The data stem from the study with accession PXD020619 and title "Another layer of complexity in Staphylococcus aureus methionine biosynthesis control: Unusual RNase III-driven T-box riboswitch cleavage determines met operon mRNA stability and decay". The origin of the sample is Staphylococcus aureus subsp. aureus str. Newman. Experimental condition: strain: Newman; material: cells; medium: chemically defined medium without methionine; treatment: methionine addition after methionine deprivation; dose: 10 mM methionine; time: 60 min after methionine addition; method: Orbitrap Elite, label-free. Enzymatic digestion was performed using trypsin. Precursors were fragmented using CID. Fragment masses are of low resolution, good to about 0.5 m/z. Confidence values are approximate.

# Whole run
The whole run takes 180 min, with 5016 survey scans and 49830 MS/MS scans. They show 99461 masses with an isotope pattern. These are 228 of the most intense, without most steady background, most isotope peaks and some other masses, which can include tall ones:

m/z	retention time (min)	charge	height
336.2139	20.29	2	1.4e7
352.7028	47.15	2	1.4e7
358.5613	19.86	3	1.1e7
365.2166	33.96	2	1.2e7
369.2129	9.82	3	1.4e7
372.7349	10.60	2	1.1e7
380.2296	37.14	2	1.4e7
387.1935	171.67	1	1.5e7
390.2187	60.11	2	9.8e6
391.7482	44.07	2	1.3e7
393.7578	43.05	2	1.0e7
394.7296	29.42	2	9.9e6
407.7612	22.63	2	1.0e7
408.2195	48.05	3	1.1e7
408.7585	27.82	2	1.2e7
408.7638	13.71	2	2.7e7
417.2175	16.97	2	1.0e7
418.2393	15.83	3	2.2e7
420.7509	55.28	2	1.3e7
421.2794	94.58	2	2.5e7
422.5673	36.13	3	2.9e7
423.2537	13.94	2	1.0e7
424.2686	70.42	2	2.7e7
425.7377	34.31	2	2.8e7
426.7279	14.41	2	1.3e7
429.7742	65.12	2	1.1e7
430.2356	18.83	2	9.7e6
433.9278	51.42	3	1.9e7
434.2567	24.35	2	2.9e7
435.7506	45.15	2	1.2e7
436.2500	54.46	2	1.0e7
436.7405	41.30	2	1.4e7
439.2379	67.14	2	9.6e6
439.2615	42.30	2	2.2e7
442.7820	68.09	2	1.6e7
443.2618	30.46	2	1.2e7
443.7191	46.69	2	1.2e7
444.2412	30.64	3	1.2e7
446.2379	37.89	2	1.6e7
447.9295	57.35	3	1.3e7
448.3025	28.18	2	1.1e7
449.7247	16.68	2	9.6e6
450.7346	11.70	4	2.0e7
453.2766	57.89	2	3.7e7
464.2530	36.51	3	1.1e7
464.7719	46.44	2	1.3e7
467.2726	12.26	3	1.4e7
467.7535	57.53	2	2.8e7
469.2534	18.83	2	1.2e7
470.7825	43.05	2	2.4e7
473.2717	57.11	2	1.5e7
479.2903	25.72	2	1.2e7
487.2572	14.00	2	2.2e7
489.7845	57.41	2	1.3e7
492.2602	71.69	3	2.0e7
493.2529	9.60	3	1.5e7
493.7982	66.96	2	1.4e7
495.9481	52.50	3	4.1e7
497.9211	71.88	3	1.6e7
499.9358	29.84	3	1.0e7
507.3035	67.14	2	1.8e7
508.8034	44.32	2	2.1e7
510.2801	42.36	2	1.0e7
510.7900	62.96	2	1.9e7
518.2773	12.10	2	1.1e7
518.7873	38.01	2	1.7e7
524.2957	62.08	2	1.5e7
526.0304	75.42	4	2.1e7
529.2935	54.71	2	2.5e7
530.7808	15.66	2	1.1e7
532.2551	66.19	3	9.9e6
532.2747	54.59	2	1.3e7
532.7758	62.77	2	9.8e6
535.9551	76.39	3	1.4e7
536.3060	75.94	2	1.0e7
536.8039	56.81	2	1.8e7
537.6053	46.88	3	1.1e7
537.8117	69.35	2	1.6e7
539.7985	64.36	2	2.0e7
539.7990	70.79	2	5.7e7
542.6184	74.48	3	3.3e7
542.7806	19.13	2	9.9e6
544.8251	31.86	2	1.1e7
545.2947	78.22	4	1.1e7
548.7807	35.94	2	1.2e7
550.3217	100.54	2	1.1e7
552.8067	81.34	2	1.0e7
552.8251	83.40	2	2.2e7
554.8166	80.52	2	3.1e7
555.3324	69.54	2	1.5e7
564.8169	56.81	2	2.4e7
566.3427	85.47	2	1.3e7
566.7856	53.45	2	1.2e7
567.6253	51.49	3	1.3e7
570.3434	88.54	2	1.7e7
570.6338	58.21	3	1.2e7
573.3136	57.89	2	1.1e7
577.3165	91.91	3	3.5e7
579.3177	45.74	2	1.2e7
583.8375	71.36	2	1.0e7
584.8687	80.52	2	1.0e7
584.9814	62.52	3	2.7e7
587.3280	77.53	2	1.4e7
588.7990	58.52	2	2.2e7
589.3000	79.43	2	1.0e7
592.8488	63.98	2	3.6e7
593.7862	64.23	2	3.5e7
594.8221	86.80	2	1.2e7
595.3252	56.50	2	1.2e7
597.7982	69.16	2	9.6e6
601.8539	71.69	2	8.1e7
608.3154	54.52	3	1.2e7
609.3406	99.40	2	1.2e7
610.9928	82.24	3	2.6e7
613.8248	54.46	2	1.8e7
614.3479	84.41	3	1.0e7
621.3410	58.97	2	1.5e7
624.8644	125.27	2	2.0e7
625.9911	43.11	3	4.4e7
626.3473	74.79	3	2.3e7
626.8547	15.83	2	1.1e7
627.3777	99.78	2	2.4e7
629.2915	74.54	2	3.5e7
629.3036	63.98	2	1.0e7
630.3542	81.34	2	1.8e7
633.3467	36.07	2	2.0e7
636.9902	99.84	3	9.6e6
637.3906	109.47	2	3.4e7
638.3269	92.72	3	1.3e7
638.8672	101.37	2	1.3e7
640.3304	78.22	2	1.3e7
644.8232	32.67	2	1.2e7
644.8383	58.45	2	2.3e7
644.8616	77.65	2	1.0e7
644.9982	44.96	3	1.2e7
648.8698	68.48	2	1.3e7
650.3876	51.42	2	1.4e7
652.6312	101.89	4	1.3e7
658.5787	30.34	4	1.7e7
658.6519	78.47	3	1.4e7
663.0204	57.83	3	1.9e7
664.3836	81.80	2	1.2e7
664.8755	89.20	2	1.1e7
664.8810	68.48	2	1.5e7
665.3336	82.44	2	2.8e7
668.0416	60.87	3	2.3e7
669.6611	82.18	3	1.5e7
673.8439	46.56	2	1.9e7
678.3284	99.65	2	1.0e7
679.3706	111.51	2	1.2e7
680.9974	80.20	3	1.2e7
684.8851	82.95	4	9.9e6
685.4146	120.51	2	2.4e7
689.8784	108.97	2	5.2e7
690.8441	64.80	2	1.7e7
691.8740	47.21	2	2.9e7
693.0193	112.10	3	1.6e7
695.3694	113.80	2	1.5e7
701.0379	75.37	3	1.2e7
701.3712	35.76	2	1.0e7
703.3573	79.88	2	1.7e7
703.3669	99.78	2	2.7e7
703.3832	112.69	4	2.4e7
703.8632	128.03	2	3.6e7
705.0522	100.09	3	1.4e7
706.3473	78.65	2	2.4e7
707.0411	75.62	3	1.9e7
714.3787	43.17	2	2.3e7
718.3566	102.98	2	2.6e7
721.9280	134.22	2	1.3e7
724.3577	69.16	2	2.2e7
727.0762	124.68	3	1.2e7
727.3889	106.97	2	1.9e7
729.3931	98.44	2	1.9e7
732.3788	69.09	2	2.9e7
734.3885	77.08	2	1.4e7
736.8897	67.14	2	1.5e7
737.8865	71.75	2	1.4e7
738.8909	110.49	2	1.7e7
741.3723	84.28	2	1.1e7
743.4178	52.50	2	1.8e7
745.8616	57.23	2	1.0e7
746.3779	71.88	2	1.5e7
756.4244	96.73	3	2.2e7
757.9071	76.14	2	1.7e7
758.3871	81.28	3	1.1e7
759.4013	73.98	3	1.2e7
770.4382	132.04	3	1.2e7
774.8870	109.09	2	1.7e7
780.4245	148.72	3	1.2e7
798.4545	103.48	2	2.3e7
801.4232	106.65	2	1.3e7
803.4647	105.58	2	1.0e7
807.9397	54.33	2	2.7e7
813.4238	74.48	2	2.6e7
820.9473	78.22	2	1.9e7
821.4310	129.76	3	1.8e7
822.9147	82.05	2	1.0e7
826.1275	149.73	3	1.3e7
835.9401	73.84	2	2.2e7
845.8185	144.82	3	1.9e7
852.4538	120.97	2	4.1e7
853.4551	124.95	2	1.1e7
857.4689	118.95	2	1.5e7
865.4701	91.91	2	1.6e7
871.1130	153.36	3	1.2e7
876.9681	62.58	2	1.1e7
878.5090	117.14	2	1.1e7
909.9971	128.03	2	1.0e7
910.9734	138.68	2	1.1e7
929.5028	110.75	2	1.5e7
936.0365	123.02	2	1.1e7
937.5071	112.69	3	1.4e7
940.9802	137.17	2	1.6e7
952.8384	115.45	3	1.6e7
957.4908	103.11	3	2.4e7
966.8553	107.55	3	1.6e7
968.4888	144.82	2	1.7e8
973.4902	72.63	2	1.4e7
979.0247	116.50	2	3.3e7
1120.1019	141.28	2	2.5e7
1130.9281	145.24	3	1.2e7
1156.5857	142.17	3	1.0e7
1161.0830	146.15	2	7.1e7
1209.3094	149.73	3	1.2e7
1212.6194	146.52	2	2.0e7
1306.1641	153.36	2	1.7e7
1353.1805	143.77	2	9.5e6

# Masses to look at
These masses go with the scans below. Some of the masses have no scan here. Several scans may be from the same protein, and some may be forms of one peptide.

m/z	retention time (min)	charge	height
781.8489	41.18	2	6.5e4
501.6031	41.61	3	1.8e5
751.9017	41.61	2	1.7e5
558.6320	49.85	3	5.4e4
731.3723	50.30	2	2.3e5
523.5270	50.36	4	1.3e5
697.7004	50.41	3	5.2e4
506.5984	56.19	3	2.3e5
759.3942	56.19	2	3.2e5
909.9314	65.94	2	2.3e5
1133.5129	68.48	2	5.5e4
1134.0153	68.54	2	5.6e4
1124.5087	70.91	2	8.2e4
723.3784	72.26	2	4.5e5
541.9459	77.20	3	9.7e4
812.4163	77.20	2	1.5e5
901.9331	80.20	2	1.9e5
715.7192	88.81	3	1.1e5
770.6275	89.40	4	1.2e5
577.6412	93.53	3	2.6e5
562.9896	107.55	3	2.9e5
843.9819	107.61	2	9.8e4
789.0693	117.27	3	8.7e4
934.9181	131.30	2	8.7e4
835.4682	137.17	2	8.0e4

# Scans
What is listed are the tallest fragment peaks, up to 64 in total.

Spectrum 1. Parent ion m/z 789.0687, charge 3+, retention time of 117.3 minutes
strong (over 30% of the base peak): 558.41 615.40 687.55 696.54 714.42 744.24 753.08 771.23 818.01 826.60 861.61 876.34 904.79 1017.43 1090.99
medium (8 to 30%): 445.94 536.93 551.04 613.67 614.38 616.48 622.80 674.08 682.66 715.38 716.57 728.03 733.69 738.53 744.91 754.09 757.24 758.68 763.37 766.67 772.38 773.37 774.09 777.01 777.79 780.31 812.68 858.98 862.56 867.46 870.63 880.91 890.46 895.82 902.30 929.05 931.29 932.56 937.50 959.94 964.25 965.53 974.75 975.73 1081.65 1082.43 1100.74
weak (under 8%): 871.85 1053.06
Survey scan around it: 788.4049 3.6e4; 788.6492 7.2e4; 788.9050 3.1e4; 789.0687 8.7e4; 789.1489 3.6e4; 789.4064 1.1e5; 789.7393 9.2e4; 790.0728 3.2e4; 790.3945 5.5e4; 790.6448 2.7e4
Shortlist: {"[+57.0215]-AGFDDGNRPIGSFLFVGPTGVGK": 0.50, "something else": 0.50}
Fragment assignments: 558.41 y6 | 615.40 y7 | 714.42 y8 | 861.61 y9 | 974.75 y10 | 738.53 y15^2+ | 902.30 y18^2+ | 1017.43 y20^2+ | 1090.99 y21^2+ | 890.46 b8 | 445.94 b8^2+ | 551.04 b10^2+ | 622.80 b12^2+ | 696.54 b13^2+ | 753.08 b14^2+ | 826.60 b15^2+ | 876.34 b16^2+ | 904.79 b17^2+ | 687.55 b13-H2O^2+ | 1081.65 b21^2+ or y21-H2O^2+ | 616.48 y7 13C | 715.38 y8 13C | 862.56 y9 13C | 975.73 y10 13C

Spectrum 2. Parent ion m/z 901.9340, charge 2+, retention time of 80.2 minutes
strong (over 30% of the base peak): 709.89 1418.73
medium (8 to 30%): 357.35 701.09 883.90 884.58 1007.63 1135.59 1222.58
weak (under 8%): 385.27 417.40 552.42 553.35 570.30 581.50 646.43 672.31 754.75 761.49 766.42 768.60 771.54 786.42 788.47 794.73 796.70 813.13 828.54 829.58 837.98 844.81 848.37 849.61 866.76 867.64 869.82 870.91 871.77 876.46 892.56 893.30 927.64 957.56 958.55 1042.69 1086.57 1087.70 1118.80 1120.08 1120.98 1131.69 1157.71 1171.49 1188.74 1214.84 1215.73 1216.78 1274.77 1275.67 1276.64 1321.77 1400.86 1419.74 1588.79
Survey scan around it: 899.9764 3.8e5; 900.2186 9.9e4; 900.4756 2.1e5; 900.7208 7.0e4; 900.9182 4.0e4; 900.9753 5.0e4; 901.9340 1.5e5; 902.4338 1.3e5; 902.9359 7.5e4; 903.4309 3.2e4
Shortlist: {"LTGIPVSQMDDNDIER": 0.99}
Fragment assignments: 417.40 y3 | 646.43 y5 | 761.49 y6 | 876.46 y7 | 1007.63 y8 | 1135.59 y9 | 1222.58 y10 | 1321.77 y11 | 1418.73 y12 | 709.89 y12^2+ | 766.42 y13^2+ | 1588.79 y14 | 385.27 b4 | 581.50 b6 | 796.70 b8 | 927.64 b9 | 1042.69 b10 | 1157.71 b11 | 701.09 y12-H2O^2+ | 357.35 a4 | 768.60 a8 | 1419.74 y12 13C

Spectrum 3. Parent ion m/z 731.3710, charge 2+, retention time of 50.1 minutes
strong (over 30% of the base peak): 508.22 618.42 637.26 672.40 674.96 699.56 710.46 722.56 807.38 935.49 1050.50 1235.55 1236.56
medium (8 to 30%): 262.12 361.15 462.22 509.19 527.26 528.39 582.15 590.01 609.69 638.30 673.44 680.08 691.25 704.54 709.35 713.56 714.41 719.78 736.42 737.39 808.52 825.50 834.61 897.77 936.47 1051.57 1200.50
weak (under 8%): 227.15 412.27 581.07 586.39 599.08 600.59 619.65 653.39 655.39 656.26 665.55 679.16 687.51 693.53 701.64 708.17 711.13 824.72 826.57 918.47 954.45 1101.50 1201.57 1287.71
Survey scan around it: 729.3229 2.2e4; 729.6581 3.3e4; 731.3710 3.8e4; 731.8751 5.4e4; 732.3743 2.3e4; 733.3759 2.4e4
Shortlist: {"IIGQDQAVEM[+15.9949]VSR": 0.99}
Fragment assignments: 262.12 y2 | 361.15 y3 | 508.22 y4 | 637.26 y5 | 736.42 y6 | 807.38 y7 | 935.49 y8 | 1050.50 y9 | 590.01 y10^2+ | 1235.55 y11 | 618.42 y11^2+ | 674.96 y12^2+ | 227.15 b2 | 412.27 b4 | 527.26 b5 | 655.39 b6 | 825.50 b8 | 954.45 b9 | 1101.50 b10 | 1200.50 b11 | 1287.71 b12 | 918.47 y8-NH3 | 709.35 b7-NH3 | 722.56 p-H2O^2+ | 808.52 y7 13C | 826.57 b8 13C | 1051.57 y9 13C | 1201.57 b11 13C | 1236.56 y11 13C

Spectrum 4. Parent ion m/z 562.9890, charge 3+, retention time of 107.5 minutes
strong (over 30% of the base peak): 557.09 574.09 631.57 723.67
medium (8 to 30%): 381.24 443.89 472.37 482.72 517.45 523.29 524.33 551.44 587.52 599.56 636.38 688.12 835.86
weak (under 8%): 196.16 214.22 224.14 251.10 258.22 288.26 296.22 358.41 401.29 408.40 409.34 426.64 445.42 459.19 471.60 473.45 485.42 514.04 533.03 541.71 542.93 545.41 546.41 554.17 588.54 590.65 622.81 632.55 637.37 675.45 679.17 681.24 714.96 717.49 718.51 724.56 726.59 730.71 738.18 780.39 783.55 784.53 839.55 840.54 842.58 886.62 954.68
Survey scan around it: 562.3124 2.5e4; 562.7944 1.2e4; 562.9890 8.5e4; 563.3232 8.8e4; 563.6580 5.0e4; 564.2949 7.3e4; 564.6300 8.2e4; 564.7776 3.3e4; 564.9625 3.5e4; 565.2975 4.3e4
Shortlist: {"QLAIDLFGNKDALIR": 0.99}
Fragment assignments: 288.26 y2 | 472.37 y4 | 587.52 y5 | 886.62 y8 | 443.89 y8^2+ | 517.45 y9^2+ | 574.09 y10^2+ | 631.57 y11^2+ | 688.12 y12^2+ | 723.67 y13^2+ | 482.72 y13^3+ | 224.14 b2-H2O | 409.34 b4-NH3 | 523.29 b5-H2O | 636.38 b6-H2O | 599.56 b11-H2O^2+ | 557.09 p-H2O^3+ | 473.45 y4 13C | 524.33 b5-H2O 13C | 588.54 y5 13C

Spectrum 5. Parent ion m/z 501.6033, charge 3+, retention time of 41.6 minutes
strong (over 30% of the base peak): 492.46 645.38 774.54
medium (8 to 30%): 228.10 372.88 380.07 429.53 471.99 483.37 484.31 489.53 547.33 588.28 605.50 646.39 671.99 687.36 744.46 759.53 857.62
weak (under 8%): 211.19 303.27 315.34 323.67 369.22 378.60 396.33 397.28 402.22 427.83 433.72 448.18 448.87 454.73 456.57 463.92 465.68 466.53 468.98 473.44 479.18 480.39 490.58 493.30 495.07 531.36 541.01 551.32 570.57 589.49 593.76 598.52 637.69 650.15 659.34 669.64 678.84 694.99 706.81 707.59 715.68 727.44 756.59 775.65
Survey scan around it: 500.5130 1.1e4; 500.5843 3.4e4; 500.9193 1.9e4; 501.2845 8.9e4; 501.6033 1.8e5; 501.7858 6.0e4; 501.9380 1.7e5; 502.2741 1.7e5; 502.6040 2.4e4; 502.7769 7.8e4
Shortlist: {"RFNEVLVNEPSAK": 0.99}
Fragment assignments: 402.22 y4 | 531.36 y5 | 645.38 y6 | 744.46 y7 | 372.88 y7^2+ | 857.62 y8 | 429.53 y8^2+ | 547.33 b4 | 759.53 b6 | 551.32 b9^2+

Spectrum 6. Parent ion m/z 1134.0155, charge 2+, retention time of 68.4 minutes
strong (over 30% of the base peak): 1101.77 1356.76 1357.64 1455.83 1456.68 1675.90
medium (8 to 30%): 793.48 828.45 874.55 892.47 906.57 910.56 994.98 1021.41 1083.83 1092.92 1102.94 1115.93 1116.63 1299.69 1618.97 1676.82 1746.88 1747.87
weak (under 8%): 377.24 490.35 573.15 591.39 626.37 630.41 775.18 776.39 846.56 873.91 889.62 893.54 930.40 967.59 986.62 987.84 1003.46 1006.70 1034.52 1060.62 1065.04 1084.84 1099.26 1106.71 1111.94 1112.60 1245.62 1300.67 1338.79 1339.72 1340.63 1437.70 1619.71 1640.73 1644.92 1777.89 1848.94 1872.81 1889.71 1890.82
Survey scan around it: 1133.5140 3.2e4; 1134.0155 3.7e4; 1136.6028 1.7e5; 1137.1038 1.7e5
Shortlist: {"M[+15.9949]IGTTAGYVGYDDNSNTLTEK picked at isotope +1": 0.99}
Fragment assignments: 377.24 y3 | 490.35 y4 | 906.57 y8 | 1021.41 y9 | 1299.69 y11 | 1356.76 y12 | 1455.83 y13 | 1618.97 y14 | 1675.90 y15 | 1746.88 y16 | 910.56 b9 | 967.59 b10 | 1245.62 b12 | 889.62 y8-NH3 | 1338.79 y12-H2O | 1437.70 y13-H2O | 630.41 b7-H2O | 793.48 b8-H2O | 892.47 b9-H2O | 1112.60 b11-H2O | 1300.67 y11 13C | 1357.64 y12 13C | 1456.68 y13 13C | 1676.82 y15 13C | 1747.87 y16 13C

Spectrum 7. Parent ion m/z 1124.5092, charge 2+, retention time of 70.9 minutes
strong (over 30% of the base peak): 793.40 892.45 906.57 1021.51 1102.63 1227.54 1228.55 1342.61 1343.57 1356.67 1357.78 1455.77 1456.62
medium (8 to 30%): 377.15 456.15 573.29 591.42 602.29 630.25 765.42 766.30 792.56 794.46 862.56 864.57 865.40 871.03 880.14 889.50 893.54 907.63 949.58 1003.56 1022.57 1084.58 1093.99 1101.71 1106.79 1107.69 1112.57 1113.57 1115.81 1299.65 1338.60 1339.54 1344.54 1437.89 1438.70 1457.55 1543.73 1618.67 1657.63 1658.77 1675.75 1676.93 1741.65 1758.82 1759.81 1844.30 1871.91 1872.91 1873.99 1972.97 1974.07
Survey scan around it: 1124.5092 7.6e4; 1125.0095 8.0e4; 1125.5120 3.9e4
Shortlist: {"M[+15.9949]IGT[-18.0106]TAGYVGYDDNSNTLTEK": 0.45, "M[+15.9949]IGTT[-18.0106]AGYVGYDDNSNTLTEK": 0.45, "something else": 0.10}
The doubt is over which residue is modified.
Fragment assignments (first sequence): 377.15 y3 | 591.42 y5 | 792.56 y7 | 906.57 y8 | 1021.51 y9 | 1299.65 y11 | 1356.67 y12 | 1455.77 y13 | 1618.67 y14 | 1675.75 y15 | 573.29 b6 | 630.25 b7 | 793.40 b8 | 892.45 b9 | 949.58 b10 | 1112.57 b11 | 1227.54 b12 | 1342.61 b13 | 1456.62 b14 | 1543.73 b15 | 1657.63 b16 | 1758.82 b17 | 1871.91 b18 | 1972.97 b19 | 889.50 y8-NH3 | 1003.56 y9-H2O | 1338.60 y12-H2O | 1658.77 y15-NH3 | 602.29 a7 | 765.42 a8 | 864.57 a9 | 1084.58 a11 | 1115.81 p-H2O^2+ | 794.46 b8 13C | 893.54 b9 13C | 907.63 y8 13C | 1022.57 y9 13C | 1113.57 b11 13C | 1228.55 b12 13C | 1339.54 y12-H2O 13C | 1343.57 b13 13C | 1357.78 y12 13C | 1457.55 b14 13C | 1676.93 y15 13C | 1872.91 b18 13C | 1974.07 b19 13C

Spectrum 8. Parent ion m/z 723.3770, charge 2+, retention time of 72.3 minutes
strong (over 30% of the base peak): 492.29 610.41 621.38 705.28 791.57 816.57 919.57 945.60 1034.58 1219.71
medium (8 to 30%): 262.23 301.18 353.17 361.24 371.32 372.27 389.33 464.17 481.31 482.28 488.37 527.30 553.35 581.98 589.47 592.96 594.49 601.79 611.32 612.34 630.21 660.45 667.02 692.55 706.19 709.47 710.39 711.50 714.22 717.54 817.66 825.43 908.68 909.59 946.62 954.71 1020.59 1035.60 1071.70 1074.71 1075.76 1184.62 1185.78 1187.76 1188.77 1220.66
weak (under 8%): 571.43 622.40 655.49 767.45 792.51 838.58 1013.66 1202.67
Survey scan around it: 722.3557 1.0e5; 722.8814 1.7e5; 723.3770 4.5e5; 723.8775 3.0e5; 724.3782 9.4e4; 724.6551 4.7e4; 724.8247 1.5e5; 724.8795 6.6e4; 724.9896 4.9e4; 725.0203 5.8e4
Compared with scan 3, the neutral mass is about 15.99 Da lighter. Recurring here: scan 3's b5, b6, b8, b9, y2 and y3. Moved by the same mass: that scan's b11 to 1184.62, y4 to 492.29, y5 to 621.38, y7 to 791.57, y8 to 919.57.
Shortlist: {"IIGQDQAVEMVSR": 0.99}
Fragment assignments: 262.23 y2 | 361.24 y3 | 492.29 y4 | 621.38 y5 | 791.57 y7 | 919.57 y8 | 1034.58 y9 | 581.98 y10^2+ | 1219.71 y11 | 610.41 y11^2+ | 667.02 y12^2+ | 527.30 b5 | 655.49 b6 | 825.43 b8 | 954.71 b9 | 1184.62 b11 | 1202.67 y11-NH3 | 709.47 b7-NH3 | 622.40 y5 13C | 792.51 y7 13C | 1035.60 y9 13C | 1185.78 b11 13C | 1220.66 y11 13C

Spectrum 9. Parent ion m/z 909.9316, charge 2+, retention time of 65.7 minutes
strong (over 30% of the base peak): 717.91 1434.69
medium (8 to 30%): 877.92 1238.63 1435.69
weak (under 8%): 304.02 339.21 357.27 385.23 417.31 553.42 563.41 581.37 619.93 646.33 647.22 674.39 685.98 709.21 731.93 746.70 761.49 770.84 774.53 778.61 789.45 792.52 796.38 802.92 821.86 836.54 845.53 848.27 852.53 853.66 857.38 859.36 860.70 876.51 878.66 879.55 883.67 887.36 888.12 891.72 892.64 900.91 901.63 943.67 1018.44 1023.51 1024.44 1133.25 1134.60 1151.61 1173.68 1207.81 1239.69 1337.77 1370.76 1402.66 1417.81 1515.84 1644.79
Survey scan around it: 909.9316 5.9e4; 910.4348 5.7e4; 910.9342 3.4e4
Against scan 2, the neutral mass is about 16.00 Da heavier. The peaks in common include scan 2's b4, b6, y3, y5, y6 and y7. Moved by the same mass: that scan's b11 to 1173.68, y8 to 1023.51, y9 to 1151.61, y10 to 1238.63, y12 to 1434.69.
Shortlist: {"LTGIPVSQM[+15.9949]DDNDIER": 0.99}
Fragment assignments: 417.31 y3 | 646.33 y5 | 761.49 y6 | 876.51 y7 | 1023.51 y8 | 1151.61 y9 | 1238.63 y10 | 619.93 y10^2+ | 1434.69 y12 | 717.91 y12^2+ | 774.53 y13^2+ | 802.92 y14^2+ | 853.66 y15^2+ | 385.23 b4 | 581.37 b6 | 1173.68 b11 | 1402.66 b13 | 1515.84 b14 | 1644.79 b15 | 859.36 y7-NH3 | 1134.60 y9-NH3 | 357.27 a4 | 647.22 y5 13C | 1024.44 y8 13C | 1239.69 y10 13C | 1435.69 y12 13C

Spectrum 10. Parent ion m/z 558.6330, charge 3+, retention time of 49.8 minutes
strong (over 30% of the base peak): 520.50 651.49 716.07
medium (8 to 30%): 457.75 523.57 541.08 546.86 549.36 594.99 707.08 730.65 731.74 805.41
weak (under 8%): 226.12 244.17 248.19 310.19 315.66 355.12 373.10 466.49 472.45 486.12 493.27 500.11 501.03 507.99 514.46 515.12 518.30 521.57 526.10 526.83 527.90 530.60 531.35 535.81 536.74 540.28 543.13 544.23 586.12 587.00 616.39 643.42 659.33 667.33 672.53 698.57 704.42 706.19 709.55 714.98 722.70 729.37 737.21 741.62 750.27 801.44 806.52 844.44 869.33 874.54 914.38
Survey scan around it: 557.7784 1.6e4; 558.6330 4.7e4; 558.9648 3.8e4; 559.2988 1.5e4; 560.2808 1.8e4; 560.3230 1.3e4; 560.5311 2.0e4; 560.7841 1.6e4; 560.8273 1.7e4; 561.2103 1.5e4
Shortlist: {"DKEIQETAEVLSRR": 0.99}
Fragment assignments: 531.35 y4 | 594.99 y10^2+ | 651.49 y11^2+ | 716.07 y12^2+ | 520.50 y13^3+ | 244.17 b2 | 373.10 b3 | 486.12 b4 | 844.44 b7 | 707.08 y12-H2O^2+ | 226.12 b2-H2O

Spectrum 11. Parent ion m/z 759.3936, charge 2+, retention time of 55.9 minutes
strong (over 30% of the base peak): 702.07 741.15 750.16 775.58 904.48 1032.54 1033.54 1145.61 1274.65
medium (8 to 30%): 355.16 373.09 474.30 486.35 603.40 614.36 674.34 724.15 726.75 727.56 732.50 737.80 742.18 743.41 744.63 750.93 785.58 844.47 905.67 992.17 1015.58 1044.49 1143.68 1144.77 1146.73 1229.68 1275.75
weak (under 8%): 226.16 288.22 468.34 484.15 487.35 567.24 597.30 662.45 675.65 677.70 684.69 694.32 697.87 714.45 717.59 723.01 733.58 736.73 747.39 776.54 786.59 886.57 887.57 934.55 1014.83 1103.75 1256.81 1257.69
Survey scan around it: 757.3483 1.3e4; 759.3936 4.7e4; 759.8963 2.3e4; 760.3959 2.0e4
Relative to scan 10, this peptide measures about 156.10 Da lighter. The peaks in common include scan 10's b3, b4 and b7.
Shortlist: {"DKEIQETAEVLSR": 0.99}
Fragment assignments: 474.30 y4 | 603.40 y5 | 674.34 y6 | 775.58 y7 | 904.48 y8 | 1032.54 y9 | 1145.61 y10 | 1274.65 y11 | 702.07 y12^2+ | 373.09 b3 | 486.35 b4 | 614.36 b5 | 743.41 b6 | 844.47 b7 | 1044.49 b9 | 1143.68 b10 | 886.57 y8-H2O | 1015.58 y9-NH3 | 1257.69 y11-NH3 | 226.16 b2-H2O | 355.16 b3-H2O | 468.34 b4-H2O | 597.30 b5-NH3 | 750.16 p-H2O^2+ | 487.35 b4 13C | 776.54 y7 13C | 905.67 y8 13C | 1033.54 y9 13C | 1144.77 b10 13C | 1146.73 y10 13C | 1275.75 y11 13C

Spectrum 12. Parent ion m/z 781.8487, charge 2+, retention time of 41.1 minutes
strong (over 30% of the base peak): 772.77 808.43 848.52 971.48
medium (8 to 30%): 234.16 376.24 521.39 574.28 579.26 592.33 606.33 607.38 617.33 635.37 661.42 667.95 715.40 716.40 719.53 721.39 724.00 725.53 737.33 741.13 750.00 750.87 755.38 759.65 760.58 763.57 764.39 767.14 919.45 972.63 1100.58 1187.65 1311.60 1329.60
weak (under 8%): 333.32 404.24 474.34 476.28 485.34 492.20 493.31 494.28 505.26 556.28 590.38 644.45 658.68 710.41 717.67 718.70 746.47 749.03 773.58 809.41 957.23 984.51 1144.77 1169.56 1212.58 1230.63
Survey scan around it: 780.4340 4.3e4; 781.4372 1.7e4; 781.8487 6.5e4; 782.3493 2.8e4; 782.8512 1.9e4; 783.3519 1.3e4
Shortlist: {"LDM[+15.9949]SEYSDTTAVSK": 0.99}
Fragment assignments: 234.16 y2 | 333.32 y3 | 404.24 y4 | 505.26 y5 | 606.33 y6 | 721.39 y7 | 808.43 y8 | 971.48 y9 | 1100.58 y10 | 1187.65 y11 | 667.95 y12^2+ | 725.53 y13^2+ | 376.24 b3 | 592.33 b5 | 755.38 b6 | 1230.63 b11 | 1329.60 b12 | 1169.56 y11-H2O | 716.40 y13-H2O^2+ | 574.28 b5-H2O | 737.33 b6-H2O | 1212.58 b11-H2O | 1311.60 b12-H2O | 772.77 p-H2O^2+ | 809.41 y8 13C | 972.63 y9 13C

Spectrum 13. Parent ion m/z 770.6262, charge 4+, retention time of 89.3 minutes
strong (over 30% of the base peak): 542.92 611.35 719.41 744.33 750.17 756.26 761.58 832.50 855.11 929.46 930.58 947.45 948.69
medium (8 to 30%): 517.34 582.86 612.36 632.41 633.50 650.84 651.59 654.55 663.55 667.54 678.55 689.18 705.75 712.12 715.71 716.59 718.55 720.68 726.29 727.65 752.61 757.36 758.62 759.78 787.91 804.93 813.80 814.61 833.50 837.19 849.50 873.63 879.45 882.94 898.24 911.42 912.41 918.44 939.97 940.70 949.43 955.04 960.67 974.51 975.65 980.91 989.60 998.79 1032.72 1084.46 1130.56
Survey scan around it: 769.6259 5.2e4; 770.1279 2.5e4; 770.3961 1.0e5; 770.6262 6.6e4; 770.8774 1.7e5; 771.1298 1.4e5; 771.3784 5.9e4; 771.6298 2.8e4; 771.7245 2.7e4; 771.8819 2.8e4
Shortlist: {"SLQDKLENSN[+0.9840]GEHTAVATVHDISDTIQR": 0.65, "SLQDKLEN[+0.9840]SNGEHTAVATVHDISDTIQR": 0.25, "SLQ[+0.9840]DKLENSNGEHTAVATVHDISDTIQR": 0.05}
The doubt is over which residue is modified.
Fragment assignments (first sequence): 517.34 y4 | 632.41 y5 | 719.41 y6 | 832.50 y7 | 947.45 y8 | 678.55 y12^2+ | 756.26 y21^3+ | 1130.56 b10 | 998.79 b19^2+ | 855.11 b24^3+ | 833.50 y7 13C

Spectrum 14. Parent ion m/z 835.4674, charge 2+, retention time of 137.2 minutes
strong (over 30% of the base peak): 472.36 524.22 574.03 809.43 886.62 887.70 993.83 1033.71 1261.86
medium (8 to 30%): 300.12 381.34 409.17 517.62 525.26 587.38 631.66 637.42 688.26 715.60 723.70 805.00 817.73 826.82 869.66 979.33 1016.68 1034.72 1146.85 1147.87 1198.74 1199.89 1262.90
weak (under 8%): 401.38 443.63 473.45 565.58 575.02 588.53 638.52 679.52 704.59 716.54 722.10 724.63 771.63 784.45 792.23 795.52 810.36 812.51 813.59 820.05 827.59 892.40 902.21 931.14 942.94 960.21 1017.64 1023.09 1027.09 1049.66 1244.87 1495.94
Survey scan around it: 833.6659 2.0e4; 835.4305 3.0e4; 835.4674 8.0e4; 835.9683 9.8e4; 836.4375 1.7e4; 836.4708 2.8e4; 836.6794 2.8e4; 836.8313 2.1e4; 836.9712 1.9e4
Against scan 4, this peptide measures about 17.02 Da lighter. Recurring here: that scan's y4, y5, y8, y9^2+, y10^2+, y11^2+, y12^2+ and y13^2+.
Shortlist: {"[-17.0265]-QLAIDLFGNKDALIR": 0.99}
Fragment assignments: 401.38 y3 | 472.36 y4 | 587.38 y5 | 715.60 y6 | 886.62 y8 | 1033.71 y9 | 517.62 y9^2+ | 1146.85 y10 | 574.03 y10^2+ | 1261.86 y11 | 631.66 y11^2+ | 688.26 y12^2+ | 723.70 y13^2+ | 409.17 b4 | 524.22 b5 | 637.42 b6 | 784.45 b7 | 1198.74 b11 | 1495.94 b14 | 812.51 y7-NH3 | 869.66 y8-NH3 | 1016.68 y9-NH3 | 1244.87 y11-NH3 | 381.34 a4 | 813.59 a8 | 826.82 p-H2O^2+ | 473.45 y4 13C | 525.26 b5 13C | 588.53 y5 13C | 638.52 b6 13C | 716.54 y6 13C | 887.70 y8 13C | 1017.64 y9-NH3 13C | 1034.72 y9 13C | 1147.87 y10 13C | 1199.89 b11 13C | 1262.90 y11 13C

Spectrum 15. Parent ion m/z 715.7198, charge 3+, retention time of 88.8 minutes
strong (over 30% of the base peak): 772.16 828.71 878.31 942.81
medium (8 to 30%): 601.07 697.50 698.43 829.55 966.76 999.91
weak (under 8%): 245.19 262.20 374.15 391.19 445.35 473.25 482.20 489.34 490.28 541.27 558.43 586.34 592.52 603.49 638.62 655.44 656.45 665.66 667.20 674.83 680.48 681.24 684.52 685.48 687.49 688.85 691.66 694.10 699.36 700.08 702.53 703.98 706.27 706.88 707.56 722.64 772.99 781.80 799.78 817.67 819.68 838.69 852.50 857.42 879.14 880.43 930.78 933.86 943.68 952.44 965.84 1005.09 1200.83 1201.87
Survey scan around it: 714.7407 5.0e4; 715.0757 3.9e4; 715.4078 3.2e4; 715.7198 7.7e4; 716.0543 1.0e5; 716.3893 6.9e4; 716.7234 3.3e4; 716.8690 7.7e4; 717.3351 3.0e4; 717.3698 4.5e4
Shortlist: {"FNEVLVNEPSAKDTVEILK": 0.99}
Fragment assignments: 772.16 y14^2+ | 828.71 y15^2+ | 878.31 y16^2+ | 942.81 y17^2+ | 262.20 b2 | 391.19 b3 | 490.28 b4 | 603.49 b5 | 245.19 b2-NH3 | 374.15 b3-NH3 | 586.34 b5-NH3 | 601.07 y11^2+ or b11^2+ | 999.91 y18^2+ or b18^2+

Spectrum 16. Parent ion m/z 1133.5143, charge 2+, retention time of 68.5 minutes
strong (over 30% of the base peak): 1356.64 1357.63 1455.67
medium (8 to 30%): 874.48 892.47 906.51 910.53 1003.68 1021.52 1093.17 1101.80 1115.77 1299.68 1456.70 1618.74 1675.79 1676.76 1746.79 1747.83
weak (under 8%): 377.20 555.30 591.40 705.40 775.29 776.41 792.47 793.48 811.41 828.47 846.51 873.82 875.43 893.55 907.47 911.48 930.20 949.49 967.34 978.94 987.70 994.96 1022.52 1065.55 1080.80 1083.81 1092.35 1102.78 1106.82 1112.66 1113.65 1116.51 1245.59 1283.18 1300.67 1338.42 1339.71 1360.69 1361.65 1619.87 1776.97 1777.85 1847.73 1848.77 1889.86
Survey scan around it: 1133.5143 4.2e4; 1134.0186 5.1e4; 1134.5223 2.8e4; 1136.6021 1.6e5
Shortlist: {"M[+15.9949]IGTTAGYVGYDDNSNTLTEK": 0.99}
Fragment assignments: 377.20 y3 | 705.40 y6 | 792.47 y7 | 906.51 y8 | 1021.52 y9 | 1299.68 y11 | 1356.64 y12 | 1455.67 y13 | 1618.74 y14 | 1675.79 y15 | 1746.79 y16 | 1847.73 y17 | 1003.68 y19^2+ | 811.41 b8 | 910.53 b9 | 1245.59 b12 | 1360.69 b13 | 1889.86 b18 | 793.48 b8-H2O | 892.47 b9-H2O | 949.49 b10-H2O | 1112.66 b11-H2O | 893.55 b9-H2O 13C | 907.47 y8 13C | 911.48 b9 13C | 1022.52 y9 13C | 1300.67 y11 13C | 1357.63 y12 13C | 1361.65 b13 13C | 1456.70 y13 13C | 1619.87 y14 13C | 1676.76 y15 13C | 1747.83 y16 13C | 1848.77 y17 13C

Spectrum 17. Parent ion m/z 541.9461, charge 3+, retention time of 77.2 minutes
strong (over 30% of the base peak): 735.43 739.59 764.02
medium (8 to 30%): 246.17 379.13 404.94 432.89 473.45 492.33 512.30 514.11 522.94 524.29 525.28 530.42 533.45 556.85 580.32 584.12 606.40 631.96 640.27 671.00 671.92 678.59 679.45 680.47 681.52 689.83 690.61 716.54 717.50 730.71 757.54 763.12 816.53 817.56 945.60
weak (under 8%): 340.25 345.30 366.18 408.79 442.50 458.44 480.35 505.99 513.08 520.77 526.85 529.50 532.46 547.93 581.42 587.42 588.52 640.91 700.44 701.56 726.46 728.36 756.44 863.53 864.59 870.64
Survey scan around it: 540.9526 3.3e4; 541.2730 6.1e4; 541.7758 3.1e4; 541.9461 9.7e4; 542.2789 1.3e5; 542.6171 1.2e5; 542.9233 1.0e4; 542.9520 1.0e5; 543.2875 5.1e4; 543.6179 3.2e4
Shortlist: {"HVDIDVEDNELVVK": 0.99}
Fragment assignments: 246.17 y2 | 345.30 y3 | 458.44 y4 | 587.42 y5 | 701.56 y6 | 816.53 y7 | 408.79 y7^2+ | 945.60 y8 | 473.45 y8^2+ | 522.94 y9^2+ | 679.45 b6 | 340.25 b6^2+ | 404.94 b7^2+ | 584.12 b10^2+ | 640.27 b11^2+ | 689.83 b12^2+ | 739.59 b13^2+ | 580.32 b5 or y10^2+ | 680.47 b6 13C | 817.56 y7 13C

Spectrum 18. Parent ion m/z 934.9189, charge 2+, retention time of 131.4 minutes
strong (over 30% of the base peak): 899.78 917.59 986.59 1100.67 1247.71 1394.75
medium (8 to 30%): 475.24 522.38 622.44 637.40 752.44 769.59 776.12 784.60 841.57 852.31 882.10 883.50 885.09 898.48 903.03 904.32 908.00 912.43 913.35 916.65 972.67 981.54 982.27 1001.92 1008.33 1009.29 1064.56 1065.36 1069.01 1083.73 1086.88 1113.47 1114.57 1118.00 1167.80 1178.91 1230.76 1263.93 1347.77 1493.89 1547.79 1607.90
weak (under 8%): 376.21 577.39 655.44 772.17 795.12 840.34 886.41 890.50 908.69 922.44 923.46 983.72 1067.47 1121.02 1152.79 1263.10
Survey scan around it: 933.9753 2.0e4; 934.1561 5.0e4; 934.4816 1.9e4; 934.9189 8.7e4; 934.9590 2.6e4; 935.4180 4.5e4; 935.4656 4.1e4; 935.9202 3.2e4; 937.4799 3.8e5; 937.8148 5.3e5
Shortlist: {"M[+15.9949]NNVFFNSDFDSIFR": 0.99}
Fragment assignments: 522.38 y4 | 637.40 y5 | 784.60 y6 | 899.78 y7 | 986.59 y8 | 1100.67 y9 | 1247.71 y10 | 1394.75 y11 | 1493.89 y12 | 1607.90 y13 | 376.21 b3 | 475.24 b4 | 622.44 b5 | 769.59 b6 | 883.50 b7 | 1347.77 b11 | 1547.79 b13 | 1230.76 y10-NH3 | 752.44 b6-NH3 | 1067.47 b9-H2O

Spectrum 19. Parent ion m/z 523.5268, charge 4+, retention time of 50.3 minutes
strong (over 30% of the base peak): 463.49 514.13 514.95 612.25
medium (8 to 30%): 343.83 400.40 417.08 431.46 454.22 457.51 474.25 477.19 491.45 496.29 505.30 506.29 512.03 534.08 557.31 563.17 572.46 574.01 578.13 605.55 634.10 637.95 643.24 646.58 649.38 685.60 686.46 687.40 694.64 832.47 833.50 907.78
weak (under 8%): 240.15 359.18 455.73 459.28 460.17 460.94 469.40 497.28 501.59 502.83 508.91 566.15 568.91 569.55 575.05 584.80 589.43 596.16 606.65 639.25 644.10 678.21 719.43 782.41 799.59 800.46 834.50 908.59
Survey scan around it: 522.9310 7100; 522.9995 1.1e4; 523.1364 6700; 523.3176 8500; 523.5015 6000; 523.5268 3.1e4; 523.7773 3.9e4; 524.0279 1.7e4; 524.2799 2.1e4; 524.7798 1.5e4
Shortlist: {"EKFEEHHQVKLPDDVLK": 0.99}
Fragment assignments: 359.18 y3 | 474.25 y4 | 589.43 y5 | 686.46 y6 | 343.83 y6^2+ | 799.59 y7 | 514.13 y9^2+ | 578.13 y10^2+ | 646.58 y11^2+ | 477.19 y12^3+ | 563.17 y14^3+ | 612.25 y15^3+ | 240.15 b2-H2O | 574.01 b9-H2O^2+ | 506.29 a4 | 534.08 b4 or b13-H2O^3+ | 687.40 y6 13C

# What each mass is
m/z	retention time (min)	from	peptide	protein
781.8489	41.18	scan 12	LDM[+15.9949]SEYSDTTAVSK	clpL
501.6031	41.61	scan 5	RFNEVLVNEPSAK	clpL
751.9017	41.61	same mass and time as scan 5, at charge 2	RFNEVLVNEPSAK	clpL
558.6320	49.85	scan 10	DKEIQETAEVLSRR	clpL
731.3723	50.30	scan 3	IIGQDQAVEM[+15.9949]VSR	clpL
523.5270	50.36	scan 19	EKFEEHHQVKLPDDVLK	clpL
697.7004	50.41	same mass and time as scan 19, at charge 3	EKFEEHHQVKLPDDVLK	clpL
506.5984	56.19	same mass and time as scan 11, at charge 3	DKEIQETAEVLSR	clpL
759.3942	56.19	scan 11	DKEIQETAEVLSR	clpL
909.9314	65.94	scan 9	LTGIPVSQM[+15.9949]DDNDIER	clpL
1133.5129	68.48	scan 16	M[+15.9949]IGTTAGYVGYDDNSNTLTEK	clpL
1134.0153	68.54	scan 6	M[+15.9949]IGTTAGYVGYDDNSNTLTEK picked at isotope +1	clpL
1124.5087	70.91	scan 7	M[+15.9949]IGT[-18.0106]TAGYVGYDDNSNTLTEK (site uncertain)	clpL
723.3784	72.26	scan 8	IIGQDQAVEMVSR	clpL
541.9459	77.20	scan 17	HVDIDVEDNELVVK	clpL
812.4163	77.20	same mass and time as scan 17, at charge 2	HVDIDVEDNELVVK	clpL
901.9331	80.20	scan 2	LTGIPVSQMDDNDIER	clpL
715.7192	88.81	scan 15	FNEVLVNEPSAKDTVEILK	clpL
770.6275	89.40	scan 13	SLQDKLENSN[+0.9840]GEHTAVATVHDISDTIQR (site uncertain)	clpL
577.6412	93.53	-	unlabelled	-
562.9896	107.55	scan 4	QLAIDLFGNKDALIR	clpL
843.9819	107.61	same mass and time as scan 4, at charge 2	QLAIDLFGNKDALIR	clpL
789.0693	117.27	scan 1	[+57.0215]-AGFDDGNRPIGSFLFVGPTGVGK (only a guess)	clpL, if the peptide is right
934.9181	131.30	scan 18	M[+15.9949]NNVFFNSDFDSIFR	a variant or close relative of clpL
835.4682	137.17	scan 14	[-17.0265]-QLAIDLFGNKDALIR	clpL

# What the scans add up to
- Scans 2, 3, 4, 5, 6, 7, 8, 9, 10, 11, 12, 13, 14, 15, 16, 17, 18 and 19: 13 peptides of ATP-dependent Clp protease ATP-binding subunit ClpL (clpL, Q99R88) or of its close relatives. Scan 1 may belong here too.